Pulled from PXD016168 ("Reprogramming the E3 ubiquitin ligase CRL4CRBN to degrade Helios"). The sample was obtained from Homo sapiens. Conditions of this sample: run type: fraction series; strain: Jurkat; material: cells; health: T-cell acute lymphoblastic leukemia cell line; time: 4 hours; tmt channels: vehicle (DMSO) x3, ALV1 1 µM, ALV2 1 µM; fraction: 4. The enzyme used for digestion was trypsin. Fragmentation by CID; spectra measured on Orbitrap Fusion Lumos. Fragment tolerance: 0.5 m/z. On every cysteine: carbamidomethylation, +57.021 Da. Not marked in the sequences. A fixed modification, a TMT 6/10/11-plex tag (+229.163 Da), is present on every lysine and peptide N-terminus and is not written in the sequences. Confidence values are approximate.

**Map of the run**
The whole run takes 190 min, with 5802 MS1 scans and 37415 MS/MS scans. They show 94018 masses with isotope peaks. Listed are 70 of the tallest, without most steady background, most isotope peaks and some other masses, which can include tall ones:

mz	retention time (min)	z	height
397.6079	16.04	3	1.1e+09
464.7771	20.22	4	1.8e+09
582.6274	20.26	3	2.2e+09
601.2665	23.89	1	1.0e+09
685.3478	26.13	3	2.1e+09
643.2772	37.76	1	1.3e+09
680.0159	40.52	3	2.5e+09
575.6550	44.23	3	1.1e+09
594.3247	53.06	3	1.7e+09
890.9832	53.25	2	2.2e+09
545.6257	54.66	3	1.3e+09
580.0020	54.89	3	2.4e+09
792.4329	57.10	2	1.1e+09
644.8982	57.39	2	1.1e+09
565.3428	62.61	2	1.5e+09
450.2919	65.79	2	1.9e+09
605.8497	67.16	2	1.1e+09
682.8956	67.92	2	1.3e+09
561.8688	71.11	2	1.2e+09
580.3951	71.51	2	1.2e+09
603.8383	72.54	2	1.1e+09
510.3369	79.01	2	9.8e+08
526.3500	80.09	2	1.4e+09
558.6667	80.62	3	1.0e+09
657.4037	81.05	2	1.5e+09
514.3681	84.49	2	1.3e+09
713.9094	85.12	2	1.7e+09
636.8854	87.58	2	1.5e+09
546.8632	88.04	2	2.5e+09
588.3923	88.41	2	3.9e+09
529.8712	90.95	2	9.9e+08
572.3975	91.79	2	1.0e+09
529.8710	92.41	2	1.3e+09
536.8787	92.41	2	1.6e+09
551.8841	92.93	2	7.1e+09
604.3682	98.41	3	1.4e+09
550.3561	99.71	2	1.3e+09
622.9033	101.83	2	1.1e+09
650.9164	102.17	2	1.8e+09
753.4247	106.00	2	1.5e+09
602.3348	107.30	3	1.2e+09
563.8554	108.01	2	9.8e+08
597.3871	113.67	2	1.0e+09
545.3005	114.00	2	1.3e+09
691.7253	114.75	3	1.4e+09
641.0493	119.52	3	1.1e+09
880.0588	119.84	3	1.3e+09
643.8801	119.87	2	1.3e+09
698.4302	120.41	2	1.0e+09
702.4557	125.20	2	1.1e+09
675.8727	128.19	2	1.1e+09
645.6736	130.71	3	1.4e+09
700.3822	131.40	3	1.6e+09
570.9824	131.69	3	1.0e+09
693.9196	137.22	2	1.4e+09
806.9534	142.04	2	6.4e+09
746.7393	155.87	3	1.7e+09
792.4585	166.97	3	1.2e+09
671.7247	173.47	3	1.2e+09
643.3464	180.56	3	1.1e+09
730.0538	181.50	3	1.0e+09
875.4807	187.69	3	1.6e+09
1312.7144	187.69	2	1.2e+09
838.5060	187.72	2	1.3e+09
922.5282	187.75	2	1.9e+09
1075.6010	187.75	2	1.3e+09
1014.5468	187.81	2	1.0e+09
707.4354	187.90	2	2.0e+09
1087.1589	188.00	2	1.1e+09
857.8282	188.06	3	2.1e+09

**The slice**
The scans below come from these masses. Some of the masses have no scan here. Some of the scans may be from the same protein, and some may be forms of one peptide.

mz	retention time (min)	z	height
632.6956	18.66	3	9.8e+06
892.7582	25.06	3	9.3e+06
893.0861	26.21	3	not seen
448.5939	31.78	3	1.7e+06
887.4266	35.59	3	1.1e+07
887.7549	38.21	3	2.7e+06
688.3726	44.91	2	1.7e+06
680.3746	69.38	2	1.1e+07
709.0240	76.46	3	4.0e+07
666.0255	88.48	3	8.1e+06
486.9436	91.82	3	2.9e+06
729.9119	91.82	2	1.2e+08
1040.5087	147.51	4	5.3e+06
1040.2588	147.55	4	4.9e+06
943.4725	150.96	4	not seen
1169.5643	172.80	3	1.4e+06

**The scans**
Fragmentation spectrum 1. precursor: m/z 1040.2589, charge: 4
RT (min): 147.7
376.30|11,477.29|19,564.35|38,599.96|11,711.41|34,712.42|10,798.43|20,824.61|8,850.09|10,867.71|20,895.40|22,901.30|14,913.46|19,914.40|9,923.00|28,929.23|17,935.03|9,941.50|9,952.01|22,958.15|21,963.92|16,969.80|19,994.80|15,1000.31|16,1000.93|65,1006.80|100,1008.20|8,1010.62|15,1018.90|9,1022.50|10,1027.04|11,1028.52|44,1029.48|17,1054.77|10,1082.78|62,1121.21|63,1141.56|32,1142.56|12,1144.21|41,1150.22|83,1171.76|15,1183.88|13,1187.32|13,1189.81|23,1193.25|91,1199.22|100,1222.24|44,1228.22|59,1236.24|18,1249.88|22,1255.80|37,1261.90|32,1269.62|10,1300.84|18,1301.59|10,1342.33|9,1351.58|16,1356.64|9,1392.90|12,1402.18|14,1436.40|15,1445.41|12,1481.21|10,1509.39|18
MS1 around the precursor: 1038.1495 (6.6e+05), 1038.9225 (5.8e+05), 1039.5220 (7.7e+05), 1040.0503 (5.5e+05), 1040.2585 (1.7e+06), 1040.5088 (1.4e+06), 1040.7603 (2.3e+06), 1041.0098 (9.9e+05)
Suggested sequence: NQIHLFSEPQFQGHSQSFEETTSQIDDSFSTK (99%)
Peak labels: 376.30 [y1], 477.29 [y2], 564.35 [y3], 711.41 [y4], 798.43 [y5], 913.46 [y6], 1028.52 [y7], 1141.56 [y8], 1269.62 [y9], 1356.64 [y10], 599.96 [b8^2+], 850.09 [b12^2+], 1054.77 [b16^2+], 1171.76 [b18^2+], 1236.24 [b19^2+], 824.61 [b19^3+], 1300.84 [b20^2+], 867.71 [b20^3+], 901.30 [b21^3+], 935.03 [b22^3+], 1445.41 [b23^2+], 1509.39 [b24^2+], 1006.80 [b24^3+], 1082.78 [b26^3+], 1121.21 [b27^3+], 1150.22 [b28^3+], 1199.22 [b29^3+], 1228.22 [b30^3+], 1261.90 [b31^3+], 1342.33 [b21-H2O^2+], 1392.90 [b22-H2O^2+], 1436.40 [b23-H2O^2+], 914.40 [y6 iso1], 1029.48 [y7 iso1], 1142.56 [y8 iso1]

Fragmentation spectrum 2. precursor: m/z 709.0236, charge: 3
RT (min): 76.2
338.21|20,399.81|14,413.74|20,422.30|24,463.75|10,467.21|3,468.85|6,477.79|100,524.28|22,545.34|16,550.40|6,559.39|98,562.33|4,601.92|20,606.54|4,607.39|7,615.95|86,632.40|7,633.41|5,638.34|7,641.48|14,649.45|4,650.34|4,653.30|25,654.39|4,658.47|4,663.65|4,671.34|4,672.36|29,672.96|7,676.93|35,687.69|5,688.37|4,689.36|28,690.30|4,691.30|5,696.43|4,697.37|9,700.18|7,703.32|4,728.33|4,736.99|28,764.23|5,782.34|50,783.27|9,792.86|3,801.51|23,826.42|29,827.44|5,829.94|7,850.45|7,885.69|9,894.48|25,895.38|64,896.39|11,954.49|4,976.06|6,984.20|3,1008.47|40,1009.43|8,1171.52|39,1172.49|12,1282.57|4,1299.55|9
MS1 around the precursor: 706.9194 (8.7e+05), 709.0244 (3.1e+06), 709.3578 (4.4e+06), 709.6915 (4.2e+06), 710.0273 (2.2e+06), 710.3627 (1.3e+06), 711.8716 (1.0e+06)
Suggested sequence: PGFTGHQYLLEEGEYR (99%)
Peak labels: 338.21 [y2], 467.21 [y3], 524.28 [y4], 653.30 [y5], 782.34 [y6], 895.38 [y7], 1008.47 [y8], 1171.52 [y9], 1299.55 [y10], 650.34 [y10^2+], 632.40 [b4], 689.36 [b5], 826.42 [b6], 413.74 [b6^2+], 954.49 [b7], 477.79 [b7^2+], 559.39 [b8^2+], 615.95 [b9^2+], 672.36 [b10^2+], 736.99 [b11^2+], 801.51 [b12^2+], 829.94 [b13^2+], 894.48 [b14^2+], 976.06 [b15^2+], 764.23 [y6-H2O], 1282.57 [y10-NH3], 641.48 [y10-H2O^2+], 671.34 [b5-H2O], 550.40 [b8-H2O^2+], 885.69 [b14-H2O^2+], 654.39 [y5 iso1], 690.30 [b5 iso1], 783.27 [y6 iso1], 827.44 [b6 iso1], 896.39 [y7 iso1], 1009.43 [y8 iso1], 1172.49 [y9 iso1]

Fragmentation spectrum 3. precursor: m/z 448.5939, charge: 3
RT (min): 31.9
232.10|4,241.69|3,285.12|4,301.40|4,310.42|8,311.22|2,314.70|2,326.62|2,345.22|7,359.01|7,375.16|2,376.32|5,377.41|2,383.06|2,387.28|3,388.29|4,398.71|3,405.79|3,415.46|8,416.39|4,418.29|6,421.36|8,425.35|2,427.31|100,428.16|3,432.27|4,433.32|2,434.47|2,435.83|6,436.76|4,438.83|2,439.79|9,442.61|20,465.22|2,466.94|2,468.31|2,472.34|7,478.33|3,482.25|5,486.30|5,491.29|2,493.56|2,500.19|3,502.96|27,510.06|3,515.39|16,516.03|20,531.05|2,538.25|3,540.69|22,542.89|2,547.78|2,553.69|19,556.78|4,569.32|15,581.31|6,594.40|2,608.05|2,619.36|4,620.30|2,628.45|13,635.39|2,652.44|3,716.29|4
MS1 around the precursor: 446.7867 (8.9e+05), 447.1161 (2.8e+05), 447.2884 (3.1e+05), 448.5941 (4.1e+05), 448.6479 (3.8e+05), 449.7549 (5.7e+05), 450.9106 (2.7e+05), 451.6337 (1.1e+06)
Suggested sequence: SVVLM[+15.9949]SHLGR (99%)
Peak labels: 232.10 [y2], 345.22 [y3], 482.25 [y4], 569.32 [y5], 716.29 [y6], 415.46 [y7^2+], 310.42 [y8^3+], 515.39 [b3], 628.45 [b4], 442.61 [precursor-H2O^3+]

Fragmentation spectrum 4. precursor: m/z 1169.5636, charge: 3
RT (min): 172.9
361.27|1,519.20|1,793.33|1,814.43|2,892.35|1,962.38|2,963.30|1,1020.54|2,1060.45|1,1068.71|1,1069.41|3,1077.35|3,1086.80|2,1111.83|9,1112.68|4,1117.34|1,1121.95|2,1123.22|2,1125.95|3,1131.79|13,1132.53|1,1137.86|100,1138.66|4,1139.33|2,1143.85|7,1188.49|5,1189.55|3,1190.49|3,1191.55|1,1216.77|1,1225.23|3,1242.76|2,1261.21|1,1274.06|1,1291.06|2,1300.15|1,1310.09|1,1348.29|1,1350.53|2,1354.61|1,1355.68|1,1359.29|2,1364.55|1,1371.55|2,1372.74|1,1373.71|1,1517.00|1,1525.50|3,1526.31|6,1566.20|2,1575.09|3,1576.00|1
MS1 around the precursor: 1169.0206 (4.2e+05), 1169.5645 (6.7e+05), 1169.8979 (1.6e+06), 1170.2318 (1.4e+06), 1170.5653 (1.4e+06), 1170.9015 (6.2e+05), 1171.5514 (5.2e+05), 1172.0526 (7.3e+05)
Suggested sequence: MPLLELGGETTPPLSTERS[+79.9663]PEAVGSECPSR (80%)
Peak labels: 1188.49 [y11], 1575.09 [b27^2+], 1225.23 [y22-H2O^2+], 1189.55 [y11 iso1]

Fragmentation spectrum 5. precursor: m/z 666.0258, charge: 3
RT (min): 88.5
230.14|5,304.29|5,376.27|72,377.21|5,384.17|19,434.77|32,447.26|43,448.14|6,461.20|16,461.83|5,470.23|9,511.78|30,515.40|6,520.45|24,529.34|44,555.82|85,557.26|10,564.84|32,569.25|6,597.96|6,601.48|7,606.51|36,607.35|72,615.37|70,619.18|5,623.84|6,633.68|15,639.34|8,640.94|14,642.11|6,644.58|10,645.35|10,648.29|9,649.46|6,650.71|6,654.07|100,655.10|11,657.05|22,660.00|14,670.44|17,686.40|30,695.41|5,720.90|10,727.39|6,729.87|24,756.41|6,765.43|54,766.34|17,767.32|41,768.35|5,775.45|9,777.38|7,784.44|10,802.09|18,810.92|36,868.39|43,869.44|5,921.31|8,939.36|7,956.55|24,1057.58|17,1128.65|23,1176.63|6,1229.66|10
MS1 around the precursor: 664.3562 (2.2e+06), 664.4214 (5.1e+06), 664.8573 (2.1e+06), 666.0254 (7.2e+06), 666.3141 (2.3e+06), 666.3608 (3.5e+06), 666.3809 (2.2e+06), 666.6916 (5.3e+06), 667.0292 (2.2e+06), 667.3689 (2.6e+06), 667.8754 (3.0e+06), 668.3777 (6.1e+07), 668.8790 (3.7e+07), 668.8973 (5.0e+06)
Suggested sequence: ITIIGGGDTATCCAK (99%)
Peak labels: 376.27 [y1], 447.26 [y2], 607.35 [y3], 304.29 [y3^2+], 767.32 [y4], 384.17 [y4^2+], 868.39 [y5], 434.77 [y5^2+], 939.36 [y6], 777.38 [y13^2+], 557.26 [b3], 670.44 [b4], 727.39 [b5], 784.44 [b6], 956.55 [b8], 1057.58 [b9], 1128.65 [b10], 564.84 [b10^2+], 1229.66 [b11], 615.37 [b11^2+], 695.41 [b12^2+], 775.45 [b13^2+], 810.92 [b14^2+], 569.25 [y8-H2O^2+], 555.82 [b10-H2O^2+], 686.40 [b12-H2O^2+], 802.09 [b14-H2O^2+], 520.45 [b9-H2O^2+ or y7^2+], 529.34 [a3 or b9^2+], 606.51 [b11-H2O^2+ or y9^2+], 660.00 [precursor-H2O^3+], 377.21 [y1 iso1], 448.14 [y2 iso1], 768.35 [y4 iso1], 869.44 [y5 iso1]

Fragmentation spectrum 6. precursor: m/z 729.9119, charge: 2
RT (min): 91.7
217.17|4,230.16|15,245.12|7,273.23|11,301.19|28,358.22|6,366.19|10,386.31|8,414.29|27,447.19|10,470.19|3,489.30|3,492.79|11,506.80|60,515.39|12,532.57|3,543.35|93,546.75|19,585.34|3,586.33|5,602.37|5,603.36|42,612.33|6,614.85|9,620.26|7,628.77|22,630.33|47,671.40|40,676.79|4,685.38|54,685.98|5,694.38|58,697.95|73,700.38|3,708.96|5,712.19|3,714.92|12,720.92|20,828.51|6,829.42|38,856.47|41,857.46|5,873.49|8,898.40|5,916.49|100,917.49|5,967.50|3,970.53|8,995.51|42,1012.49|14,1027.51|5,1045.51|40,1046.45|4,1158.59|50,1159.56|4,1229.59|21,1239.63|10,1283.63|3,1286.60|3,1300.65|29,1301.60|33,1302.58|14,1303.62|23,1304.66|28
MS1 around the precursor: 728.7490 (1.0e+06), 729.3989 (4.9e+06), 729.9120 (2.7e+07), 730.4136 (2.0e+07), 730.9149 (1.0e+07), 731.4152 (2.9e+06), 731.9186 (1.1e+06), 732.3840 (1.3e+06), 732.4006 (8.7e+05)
Suggested sequence: ALESPERPFLA (99%)
Peak labels: 447.19 [y4], 603.36 [y5], 829.42 [y7], 916.49 [y8], 1045.51 [y9], 1158.59 [y10], 301.19 [b1], 414.29 [b2], 543.35 [b3], 630.33 [b4], 856.47 [b6], 1012.49 [b7], 506.80 [b7^2+], 628.77 [b9^2+], 685.38 [b10^2+], 585.34 [y5-H2O], 586.33 [y5-NH3], 898.40 [y8-H2O], 1027.51 [y9-H2O], 612.33 [b4-H2O], 995.51 [b7-NH3], 1239.63 [b9-NH3], 273.23 [a1], 386.31 [a2], 515.39 [a3], 602.37 [a4], 828.51 [a6], 720.92 [precursor-H2O^2+], 857.46 [b6 iso1], 917.49 [y8 iso1], 1046.45 [y9 iso1], 1159.56 [y10 iso1]

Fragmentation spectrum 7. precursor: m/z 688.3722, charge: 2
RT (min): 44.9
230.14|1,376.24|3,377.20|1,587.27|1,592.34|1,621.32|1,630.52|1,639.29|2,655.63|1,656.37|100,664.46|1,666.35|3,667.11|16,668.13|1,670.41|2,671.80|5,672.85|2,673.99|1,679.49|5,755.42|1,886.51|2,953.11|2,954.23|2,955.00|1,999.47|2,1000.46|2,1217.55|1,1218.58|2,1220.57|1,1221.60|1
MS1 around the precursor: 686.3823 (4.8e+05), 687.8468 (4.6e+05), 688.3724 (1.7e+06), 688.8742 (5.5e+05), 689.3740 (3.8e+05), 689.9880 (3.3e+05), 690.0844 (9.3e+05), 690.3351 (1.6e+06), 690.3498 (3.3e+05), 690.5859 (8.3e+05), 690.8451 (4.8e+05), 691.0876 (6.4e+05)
Suggested sequence: M[+15.9949]IMYSEK (90%)
Peak labels: 376.24 [y1], 592.34 [y3], 679.49 [precursor-H2O^2+]

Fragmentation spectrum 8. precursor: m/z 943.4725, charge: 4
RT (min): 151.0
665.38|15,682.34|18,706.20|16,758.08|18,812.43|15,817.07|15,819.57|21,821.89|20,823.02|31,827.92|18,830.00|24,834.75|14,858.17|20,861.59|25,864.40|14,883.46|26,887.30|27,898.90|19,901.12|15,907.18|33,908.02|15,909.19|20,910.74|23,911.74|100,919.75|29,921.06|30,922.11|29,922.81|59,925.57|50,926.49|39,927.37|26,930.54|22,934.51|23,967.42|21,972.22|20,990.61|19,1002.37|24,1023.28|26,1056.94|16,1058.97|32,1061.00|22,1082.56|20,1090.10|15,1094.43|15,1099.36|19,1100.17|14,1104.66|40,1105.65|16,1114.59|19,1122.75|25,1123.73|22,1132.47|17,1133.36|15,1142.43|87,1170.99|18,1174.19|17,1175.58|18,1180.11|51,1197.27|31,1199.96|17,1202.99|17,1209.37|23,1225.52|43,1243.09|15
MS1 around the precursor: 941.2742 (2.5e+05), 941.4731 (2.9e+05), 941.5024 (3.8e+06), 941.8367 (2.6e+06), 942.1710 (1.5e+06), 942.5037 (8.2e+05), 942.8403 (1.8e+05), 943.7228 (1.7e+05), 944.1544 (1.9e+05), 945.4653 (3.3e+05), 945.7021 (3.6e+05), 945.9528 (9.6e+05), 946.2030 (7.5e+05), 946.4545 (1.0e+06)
Suggested sequence: unidentified

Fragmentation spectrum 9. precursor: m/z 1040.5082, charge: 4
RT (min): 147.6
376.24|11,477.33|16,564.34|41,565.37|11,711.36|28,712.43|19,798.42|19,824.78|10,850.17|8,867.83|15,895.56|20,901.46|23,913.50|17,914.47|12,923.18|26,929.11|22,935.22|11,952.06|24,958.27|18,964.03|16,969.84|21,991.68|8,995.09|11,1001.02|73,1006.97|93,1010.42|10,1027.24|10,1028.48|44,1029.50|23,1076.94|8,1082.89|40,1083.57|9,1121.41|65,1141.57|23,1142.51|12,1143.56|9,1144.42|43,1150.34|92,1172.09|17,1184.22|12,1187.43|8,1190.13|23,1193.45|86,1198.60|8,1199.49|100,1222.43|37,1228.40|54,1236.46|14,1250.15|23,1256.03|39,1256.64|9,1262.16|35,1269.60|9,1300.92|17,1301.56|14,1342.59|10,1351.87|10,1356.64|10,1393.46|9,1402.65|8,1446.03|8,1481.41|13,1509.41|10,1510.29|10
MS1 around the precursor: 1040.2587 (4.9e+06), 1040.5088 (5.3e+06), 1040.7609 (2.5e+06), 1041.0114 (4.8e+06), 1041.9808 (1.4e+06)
Suggested sequence: NQIHLFSEPQFQGHSQSFEETTSQIDDSFSTK selected as M+1 (45%) or NQIHLFSEPQFQGHSQ[+0.9840]SFEETTSQIDDSFSTK (10%) or N[+0.9840]QIHLFSEPQFQGHSQSFEETTSQIDDSFSTK (10%) or NQIHLFSEPQFQ[+0.9840]GHSQSFEETTSQIDDSFSTK (10%)
Peak labels under the best match: 376.24 [y1], 477.33 [y2], 564.34 [y3], 711.36 [y4], 798.42 [y5], 913.50 [y6], 1028.48 [y7], 1141.57 [y8], 1269.60 [y9], 1356.64 [y10], 1198.60 [b8], 850.17 [b12^2+], 1236.46 [b19^2+], 1300.92 [b20^2+], 964.03 [b23^3+], 1509.41 [b24^2+], 1082.89 [b26^3+], 1150.34 [b28^3+], 1010.42 [y7-H2O], 565.37 [y3 iso1], 914.47 [y6 iso1], 1029.50 [y7 iso1], 1142.51 [y8 iso1]

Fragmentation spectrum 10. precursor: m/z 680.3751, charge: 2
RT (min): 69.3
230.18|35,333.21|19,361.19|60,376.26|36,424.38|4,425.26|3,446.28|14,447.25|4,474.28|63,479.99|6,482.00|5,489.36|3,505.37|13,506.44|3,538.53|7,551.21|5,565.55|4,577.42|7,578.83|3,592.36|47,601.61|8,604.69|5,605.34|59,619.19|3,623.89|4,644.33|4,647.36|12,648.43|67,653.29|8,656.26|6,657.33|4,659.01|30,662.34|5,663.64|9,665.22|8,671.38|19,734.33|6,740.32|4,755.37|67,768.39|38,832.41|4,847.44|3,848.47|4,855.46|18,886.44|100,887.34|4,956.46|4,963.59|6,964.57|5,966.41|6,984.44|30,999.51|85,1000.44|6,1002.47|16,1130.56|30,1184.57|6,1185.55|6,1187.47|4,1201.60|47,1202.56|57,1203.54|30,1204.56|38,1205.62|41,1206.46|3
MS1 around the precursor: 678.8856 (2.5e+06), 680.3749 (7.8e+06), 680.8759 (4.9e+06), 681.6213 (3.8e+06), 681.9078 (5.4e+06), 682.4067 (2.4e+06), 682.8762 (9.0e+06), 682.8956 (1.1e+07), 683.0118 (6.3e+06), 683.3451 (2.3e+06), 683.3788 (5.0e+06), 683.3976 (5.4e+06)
Suggested sequence: MIMYSEK (99%)
Peak labels: 376.26 [y1], 505.37 [y2], 592.36 [y3], 755.37 [y4], 886.44 [y5], 999.51 [y6], 361.19 [b1], 474.28 [b2], 605.34 [b3], 768.39 [b4], 855.46 [b5], 984.44 [b6], 966.41 [b6-H2O], 333.21 [a1], 446.28 [a2], 577.42 [a3], 956.46 [a6], 671.38 [precursor-H2O^2+], 506.44 [y2 iso1], 887.34 [y5 iso1], 1000.44 [y6 iso1]

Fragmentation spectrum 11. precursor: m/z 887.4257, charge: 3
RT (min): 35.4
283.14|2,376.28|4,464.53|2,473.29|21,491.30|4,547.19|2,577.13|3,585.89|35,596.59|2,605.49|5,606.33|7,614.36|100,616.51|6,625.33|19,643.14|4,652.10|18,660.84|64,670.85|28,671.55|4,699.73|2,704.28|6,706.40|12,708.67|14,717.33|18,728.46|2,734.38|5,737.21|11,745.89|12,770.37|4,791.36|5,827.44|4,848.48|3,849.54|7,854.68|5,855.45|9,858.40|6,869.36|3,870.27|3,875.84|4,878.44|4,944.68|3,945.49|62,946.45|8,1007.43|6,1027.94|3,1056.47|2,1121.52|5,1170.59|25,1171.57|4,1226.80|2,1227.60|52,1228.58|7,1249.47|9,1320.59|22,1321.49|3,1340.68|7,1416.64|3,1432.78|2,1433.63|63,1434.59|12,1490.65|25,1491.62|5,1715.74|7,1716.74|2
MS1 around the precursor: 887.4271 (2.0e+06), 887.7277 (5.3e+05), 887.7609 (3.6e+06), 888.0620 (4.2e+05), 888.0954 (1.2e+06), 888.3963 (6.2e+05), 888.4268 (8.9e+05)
Suggested sequence: GMNGDSSENQALGPQPNQDDK (99%)
Peak labels: 376.28 [y1], 491.30 [y2], 606.33 [y3], 734.38 [y4], 848.48 [y5], 945.49 [y6], 1170.59 [y8], 585.89 [y8^2+], 1227.60 [y9], 614.36 [y9^2+], 1340.68 [y10], 670.85 [y10^2+], 706.40 [y11^2+], 770.37 [y12^2+], 827.44 [y13^2+], 704.28 [b5], 791.36 [b6], 878.44 [b7], 1007.43 [b8], 1121.52 [b9], 1249.47 [b10], 625.33 [b10^2+], 1320.59 [b11], 660.84 [b11^2+], 1433.63 [b12], 1490.65 [b13], 745.89 [b13^2+], 1715.74 [b15], 858.40 [b15^2+], 652.10 [b11-H2O^2+], 1416.64 [b12-NH3], 849.54 [b15-H2O^2+], 473.29 [y2-H2O or y6^2+], 708.67 [b12-H2O^2+ or b12-NH3^2+], 717.33 [b12^2+ or y4-NH3], 737.21 [b13-H2O^2+ or b13-NH3^2+], 946.45 [y6 iso1], 1171.57 [y8 iso1], 1228.58 [y9 iso1], 1321.49 [b11 iso1], 1434.59 [b12 iso1], 1491.62 [b13 iso1], 1716.74 [b15 iso1]

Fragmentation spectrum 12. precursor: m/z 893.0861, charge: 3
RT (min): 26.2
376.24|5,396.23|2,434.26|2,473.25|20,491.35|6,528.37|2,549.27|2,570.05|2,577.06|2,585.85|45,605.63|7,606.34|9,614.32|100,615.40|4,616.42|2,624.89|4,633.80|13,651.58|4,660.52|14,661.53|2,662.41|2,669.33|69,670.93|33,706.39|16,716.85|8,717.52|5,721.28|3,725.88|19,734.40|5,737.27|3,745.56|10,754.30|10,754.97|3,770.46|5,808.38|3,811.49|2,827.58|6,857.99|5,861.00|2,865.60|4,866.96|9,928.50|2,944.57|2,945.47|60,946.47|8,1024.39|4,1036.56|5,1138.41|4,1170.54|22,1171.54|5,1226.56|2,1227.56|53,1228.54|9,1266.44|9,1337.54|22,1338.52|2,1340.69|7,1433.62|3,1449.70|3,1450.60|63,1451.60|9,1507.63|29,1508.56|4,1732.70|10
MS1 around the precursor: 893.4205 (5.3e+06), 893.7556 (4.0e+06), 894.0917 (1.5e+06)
Compared with scan 11, this peptide measures about 16.98 Da heavier. The peaks in common include scan 11's y8^2+, y9, y9^2+, y10, y10^2+, y11^2+, y12^2+ and y13^2+. Moved by the same mass: that scan's b5 to 721.28, b6 to 808.38, b8 to 1024.39, b9 to 1138.41, b10 to 1266.44.
Suggested sequence: GM[+15.9949]N[+0.9840]GDSSENQALGPQPNQDDK (98%)
Peak labels: 376.24 [y1], 491.35 [y2], 606.34 [y3], 734.40 [y4], 945.47 [y6], 1170.54 [y8], 585.85 [y8^2+], 1227.56 [y9], 614.32 [y9^2+], 1340.69 [y10], 670.93 [y10^2+], 706.39 [y11^2+], 770.46 [y12^2+], 827.58 [y13^2+], 434.26 [b2], 549.27 [b3], 721.28 [b5], 808.38 [b6], 1024.39 [b8], 1138.41 [b9], 1266.44 [b10], 633.80 [b10^2+], 1337.54 [b11], 669.33 [b11^2+], 1450.60 [b12], 725.88 [b12^2+], 1507.63 [b13], 754.30 [b13^2+], 1732.70 [b15], 866.96 [b15^2+], 624.89 [b10-H2O^2+], 660.52 [b11-H2O^2+], 1433.62 [b12-NH3], 716.85 [b12-H2O^2+], 745.56 [b13-H2O^2+], 857.99 [b15-H2O^2+], 473.25 [y2-H2O or y6^2+], 946.47 [y6 iso1], 1171.54 [y8 iso1], 1228.54 [y9 iso1], 1338.52 [b11 iso1], 1451.60 [b12 iso1], 1508.56 [b13 iso1]

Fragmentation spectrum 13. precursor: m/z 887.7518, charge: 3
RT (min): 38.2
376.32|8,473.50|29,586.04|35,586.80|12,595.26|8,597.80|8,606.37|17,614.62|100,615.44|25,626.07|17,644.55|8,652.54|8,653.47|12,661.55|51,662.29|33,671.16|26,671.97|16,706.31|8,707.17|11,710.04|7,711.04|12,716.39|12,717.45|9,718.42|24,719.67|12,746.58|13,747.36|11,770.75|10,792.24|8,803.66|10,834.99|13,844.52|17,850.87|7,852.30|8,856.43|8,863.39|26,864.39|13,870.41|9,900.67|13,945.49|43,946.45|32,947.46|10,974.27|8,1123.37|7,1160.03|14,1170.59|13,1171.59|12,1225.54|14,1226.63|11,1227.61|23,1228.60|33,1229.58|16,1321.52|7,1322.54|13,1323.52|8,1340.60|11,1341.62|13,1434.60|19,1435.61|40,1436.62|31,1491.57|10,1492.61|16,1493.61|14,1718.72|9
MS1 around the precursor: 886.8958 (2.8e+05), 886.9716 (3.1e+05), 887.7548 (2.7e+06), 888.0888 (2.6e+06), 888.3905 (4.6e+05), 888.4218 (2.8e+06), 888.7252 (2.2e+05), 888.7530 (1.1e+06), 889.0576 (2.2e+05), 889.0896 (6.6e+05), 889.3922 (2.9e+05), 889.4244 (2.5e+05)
Relative to scan 11, the neutral mass is about 0.98 Da heavier. Recurring here: that scan's y8, y8^2+, y9, y9^2+, y10, y10^2+, y11^2+ and y12^2+.
Suggested sequence: GMN[+0.9840]GDSSENQALGPQPNQDDK (75%)
Peak labels: 376.32 [y1], 606.37 [y3], 945.49 [y6], 1170.59 [y8], 586.04 [y8^2+], 1227.61 [y9], 614.62 [y9^2+], 1340.60 [y10], 671.16 [y10^2+], 706.31 [y11^2+], 770.75 [y12^2+], 792.24 [b6], 626.07 [b10^2+], 1321.52 [b11], 661.55 [b11^2+], 1434.60 [b12], 1491.57 [b13], 746.58 [b13^2+], 716.39 [y4-H2O], 652.54 [b11-H2O^2+], 946.45 [y6 iso1]

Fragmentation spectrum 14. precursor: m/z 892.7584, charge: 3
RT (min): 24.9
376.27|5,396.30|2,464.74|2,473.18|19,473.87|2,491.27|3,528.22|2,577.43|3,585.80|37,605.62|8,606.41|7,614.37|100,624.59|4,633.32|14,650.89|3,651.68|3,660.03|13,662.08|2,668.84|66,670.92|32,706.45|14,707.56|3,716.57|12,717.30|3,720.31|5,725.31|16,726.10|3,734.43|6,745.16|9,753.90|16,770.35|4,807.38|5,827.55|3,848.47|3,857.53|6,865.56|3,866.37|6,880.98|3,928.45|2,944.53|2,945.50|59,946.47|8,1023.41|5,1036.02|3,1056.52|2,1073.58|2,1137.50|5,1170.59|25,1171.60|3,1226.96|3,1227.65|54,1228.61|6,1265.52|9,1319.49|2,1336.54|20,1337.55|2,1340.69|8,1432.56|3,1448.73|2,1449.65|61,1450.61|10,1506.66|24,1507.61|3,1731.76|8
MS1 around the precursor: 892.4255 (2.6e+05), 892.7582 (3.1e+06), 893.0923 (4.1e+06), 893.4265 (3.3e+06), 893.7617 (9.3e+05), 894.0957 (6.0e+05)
Relative to scan 12, this peptide measures about 0.98 Da lighter. The peaks in common include that scan's y8^2+, y9, y9^2+, y10, y10^2+, y11^2+, y12^2+ and y13^2+.
Suggested sequence: GM[+15.9949]NGDSSENQALGPQPNQDDK (99%)
Peak labels: 376.27 [y1], 491.27 [y2], 734.43 [y4], 848.47 [y5], 945.50 [y6], 1073.58 [y7], 1170.59 [y8], 585.80 [y8^2+], 1227.65 [y9], 614.37 [y9^2+], 1340.69 [y10], 670.92 [y10^2+], 706.45 [y11^2+], 770.35 [y12^2+], 827.55 [y13^2+], 720.31 [b5], 807.38 [b6], 1023.41 [b8], 1137.50 [b9], 1265.52 [b10], 633.32 [b10^2+], 1336.54 [b11], 668.84 [b11^2+], 1449.65 [b12], 725.31 [b12^2+], 1506.66 [b13], 753.90 [b13^2+], 1731.76 [b15], 1036.02 [b18^2+], 1319.49 [b11-NH3], 660.03 [b11-H2O^2+], 716.57 [b12-H2O^2+], 745.16 [b13-H2O^2+], 857.53 [b15-H2O^2+], 473.18 [y6^2+ or y2-H2O], 946.47 [y6 iso1], 1171.60 [y8 iso1], 1228.61 [y9 iso1], 1337.55 [b11 iso1], 1450.61 [b12 iso1], 1507.61 [b13 iso1]

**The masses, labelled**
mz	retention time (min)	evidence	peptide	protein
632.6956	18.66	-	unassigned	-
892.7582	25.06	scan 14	GM[+15.9949]NGDSSENQALGPQPNQDDK	CRYBG1
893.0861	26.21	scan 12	GM[+15.9949]N[+0.9840]GDSSENQALGPQPNQDDK	CRYBG1
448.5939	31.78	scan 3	SVVLM[+15.9949]SHLGR	PGK1
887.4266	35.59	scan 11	GMNGDSSENQALGPQPNQDDK	CRYBG1
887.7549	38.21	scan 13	GMN[+0.9840]GDSSENQALGPQPNQDDK (uncertain)	CRYBG1, if the peptide is right
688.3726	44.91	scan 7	M[+15.9949]IMYSEK	CRYBG1
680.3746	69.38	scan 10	MIMYSEK	CRYBG1
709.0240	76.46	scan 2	PGFTGHQYLLEEGEYR	CRYBG1
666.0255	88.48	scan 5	ITIIGGGDTATCCAK	PGK1
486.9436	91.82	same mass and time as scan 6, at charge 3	ALESPERPFLA	PGK1
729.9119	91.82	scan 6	ALESPERPFLA	PGK1
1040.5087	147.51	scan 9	NQIHLFSEPQFQGHSQSFEETTSQIDDSFSTK selected as M+1 (only a guess)	CRYBG1, if the peptide is right
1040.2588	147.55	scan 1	NQIHLFSEPQFQGHSQSFEETTSQIDDSFSTK	CRYBG1
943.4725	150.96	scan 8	unassigned	-
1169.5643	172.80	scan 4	MPLLELGGETTPPLSTERS[+79.9663]PEAVGSECPSR (uncertain)	CRYBG1, if the peptide is right

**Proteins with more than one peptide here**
- Scans 1, 2, 7, 10, 11, 12 and 14: 4 peptides of Beta/gamma crystallin domain-containing protein 1 (CRYBG1, Q9Y4K1). These scans cover residues 766-786, 1687-1702, 1729-1735 and 1823-1854 of its 2131 residues. Scans 4, 9 and 13 may belong here too.
- Scans 3, 5 and 6: 3 peptides of Phosphoglycerate kinase 1 (PGK1, P00558). These scans cover residues 57-66, 200-210 and 368-382 of its 417 residues.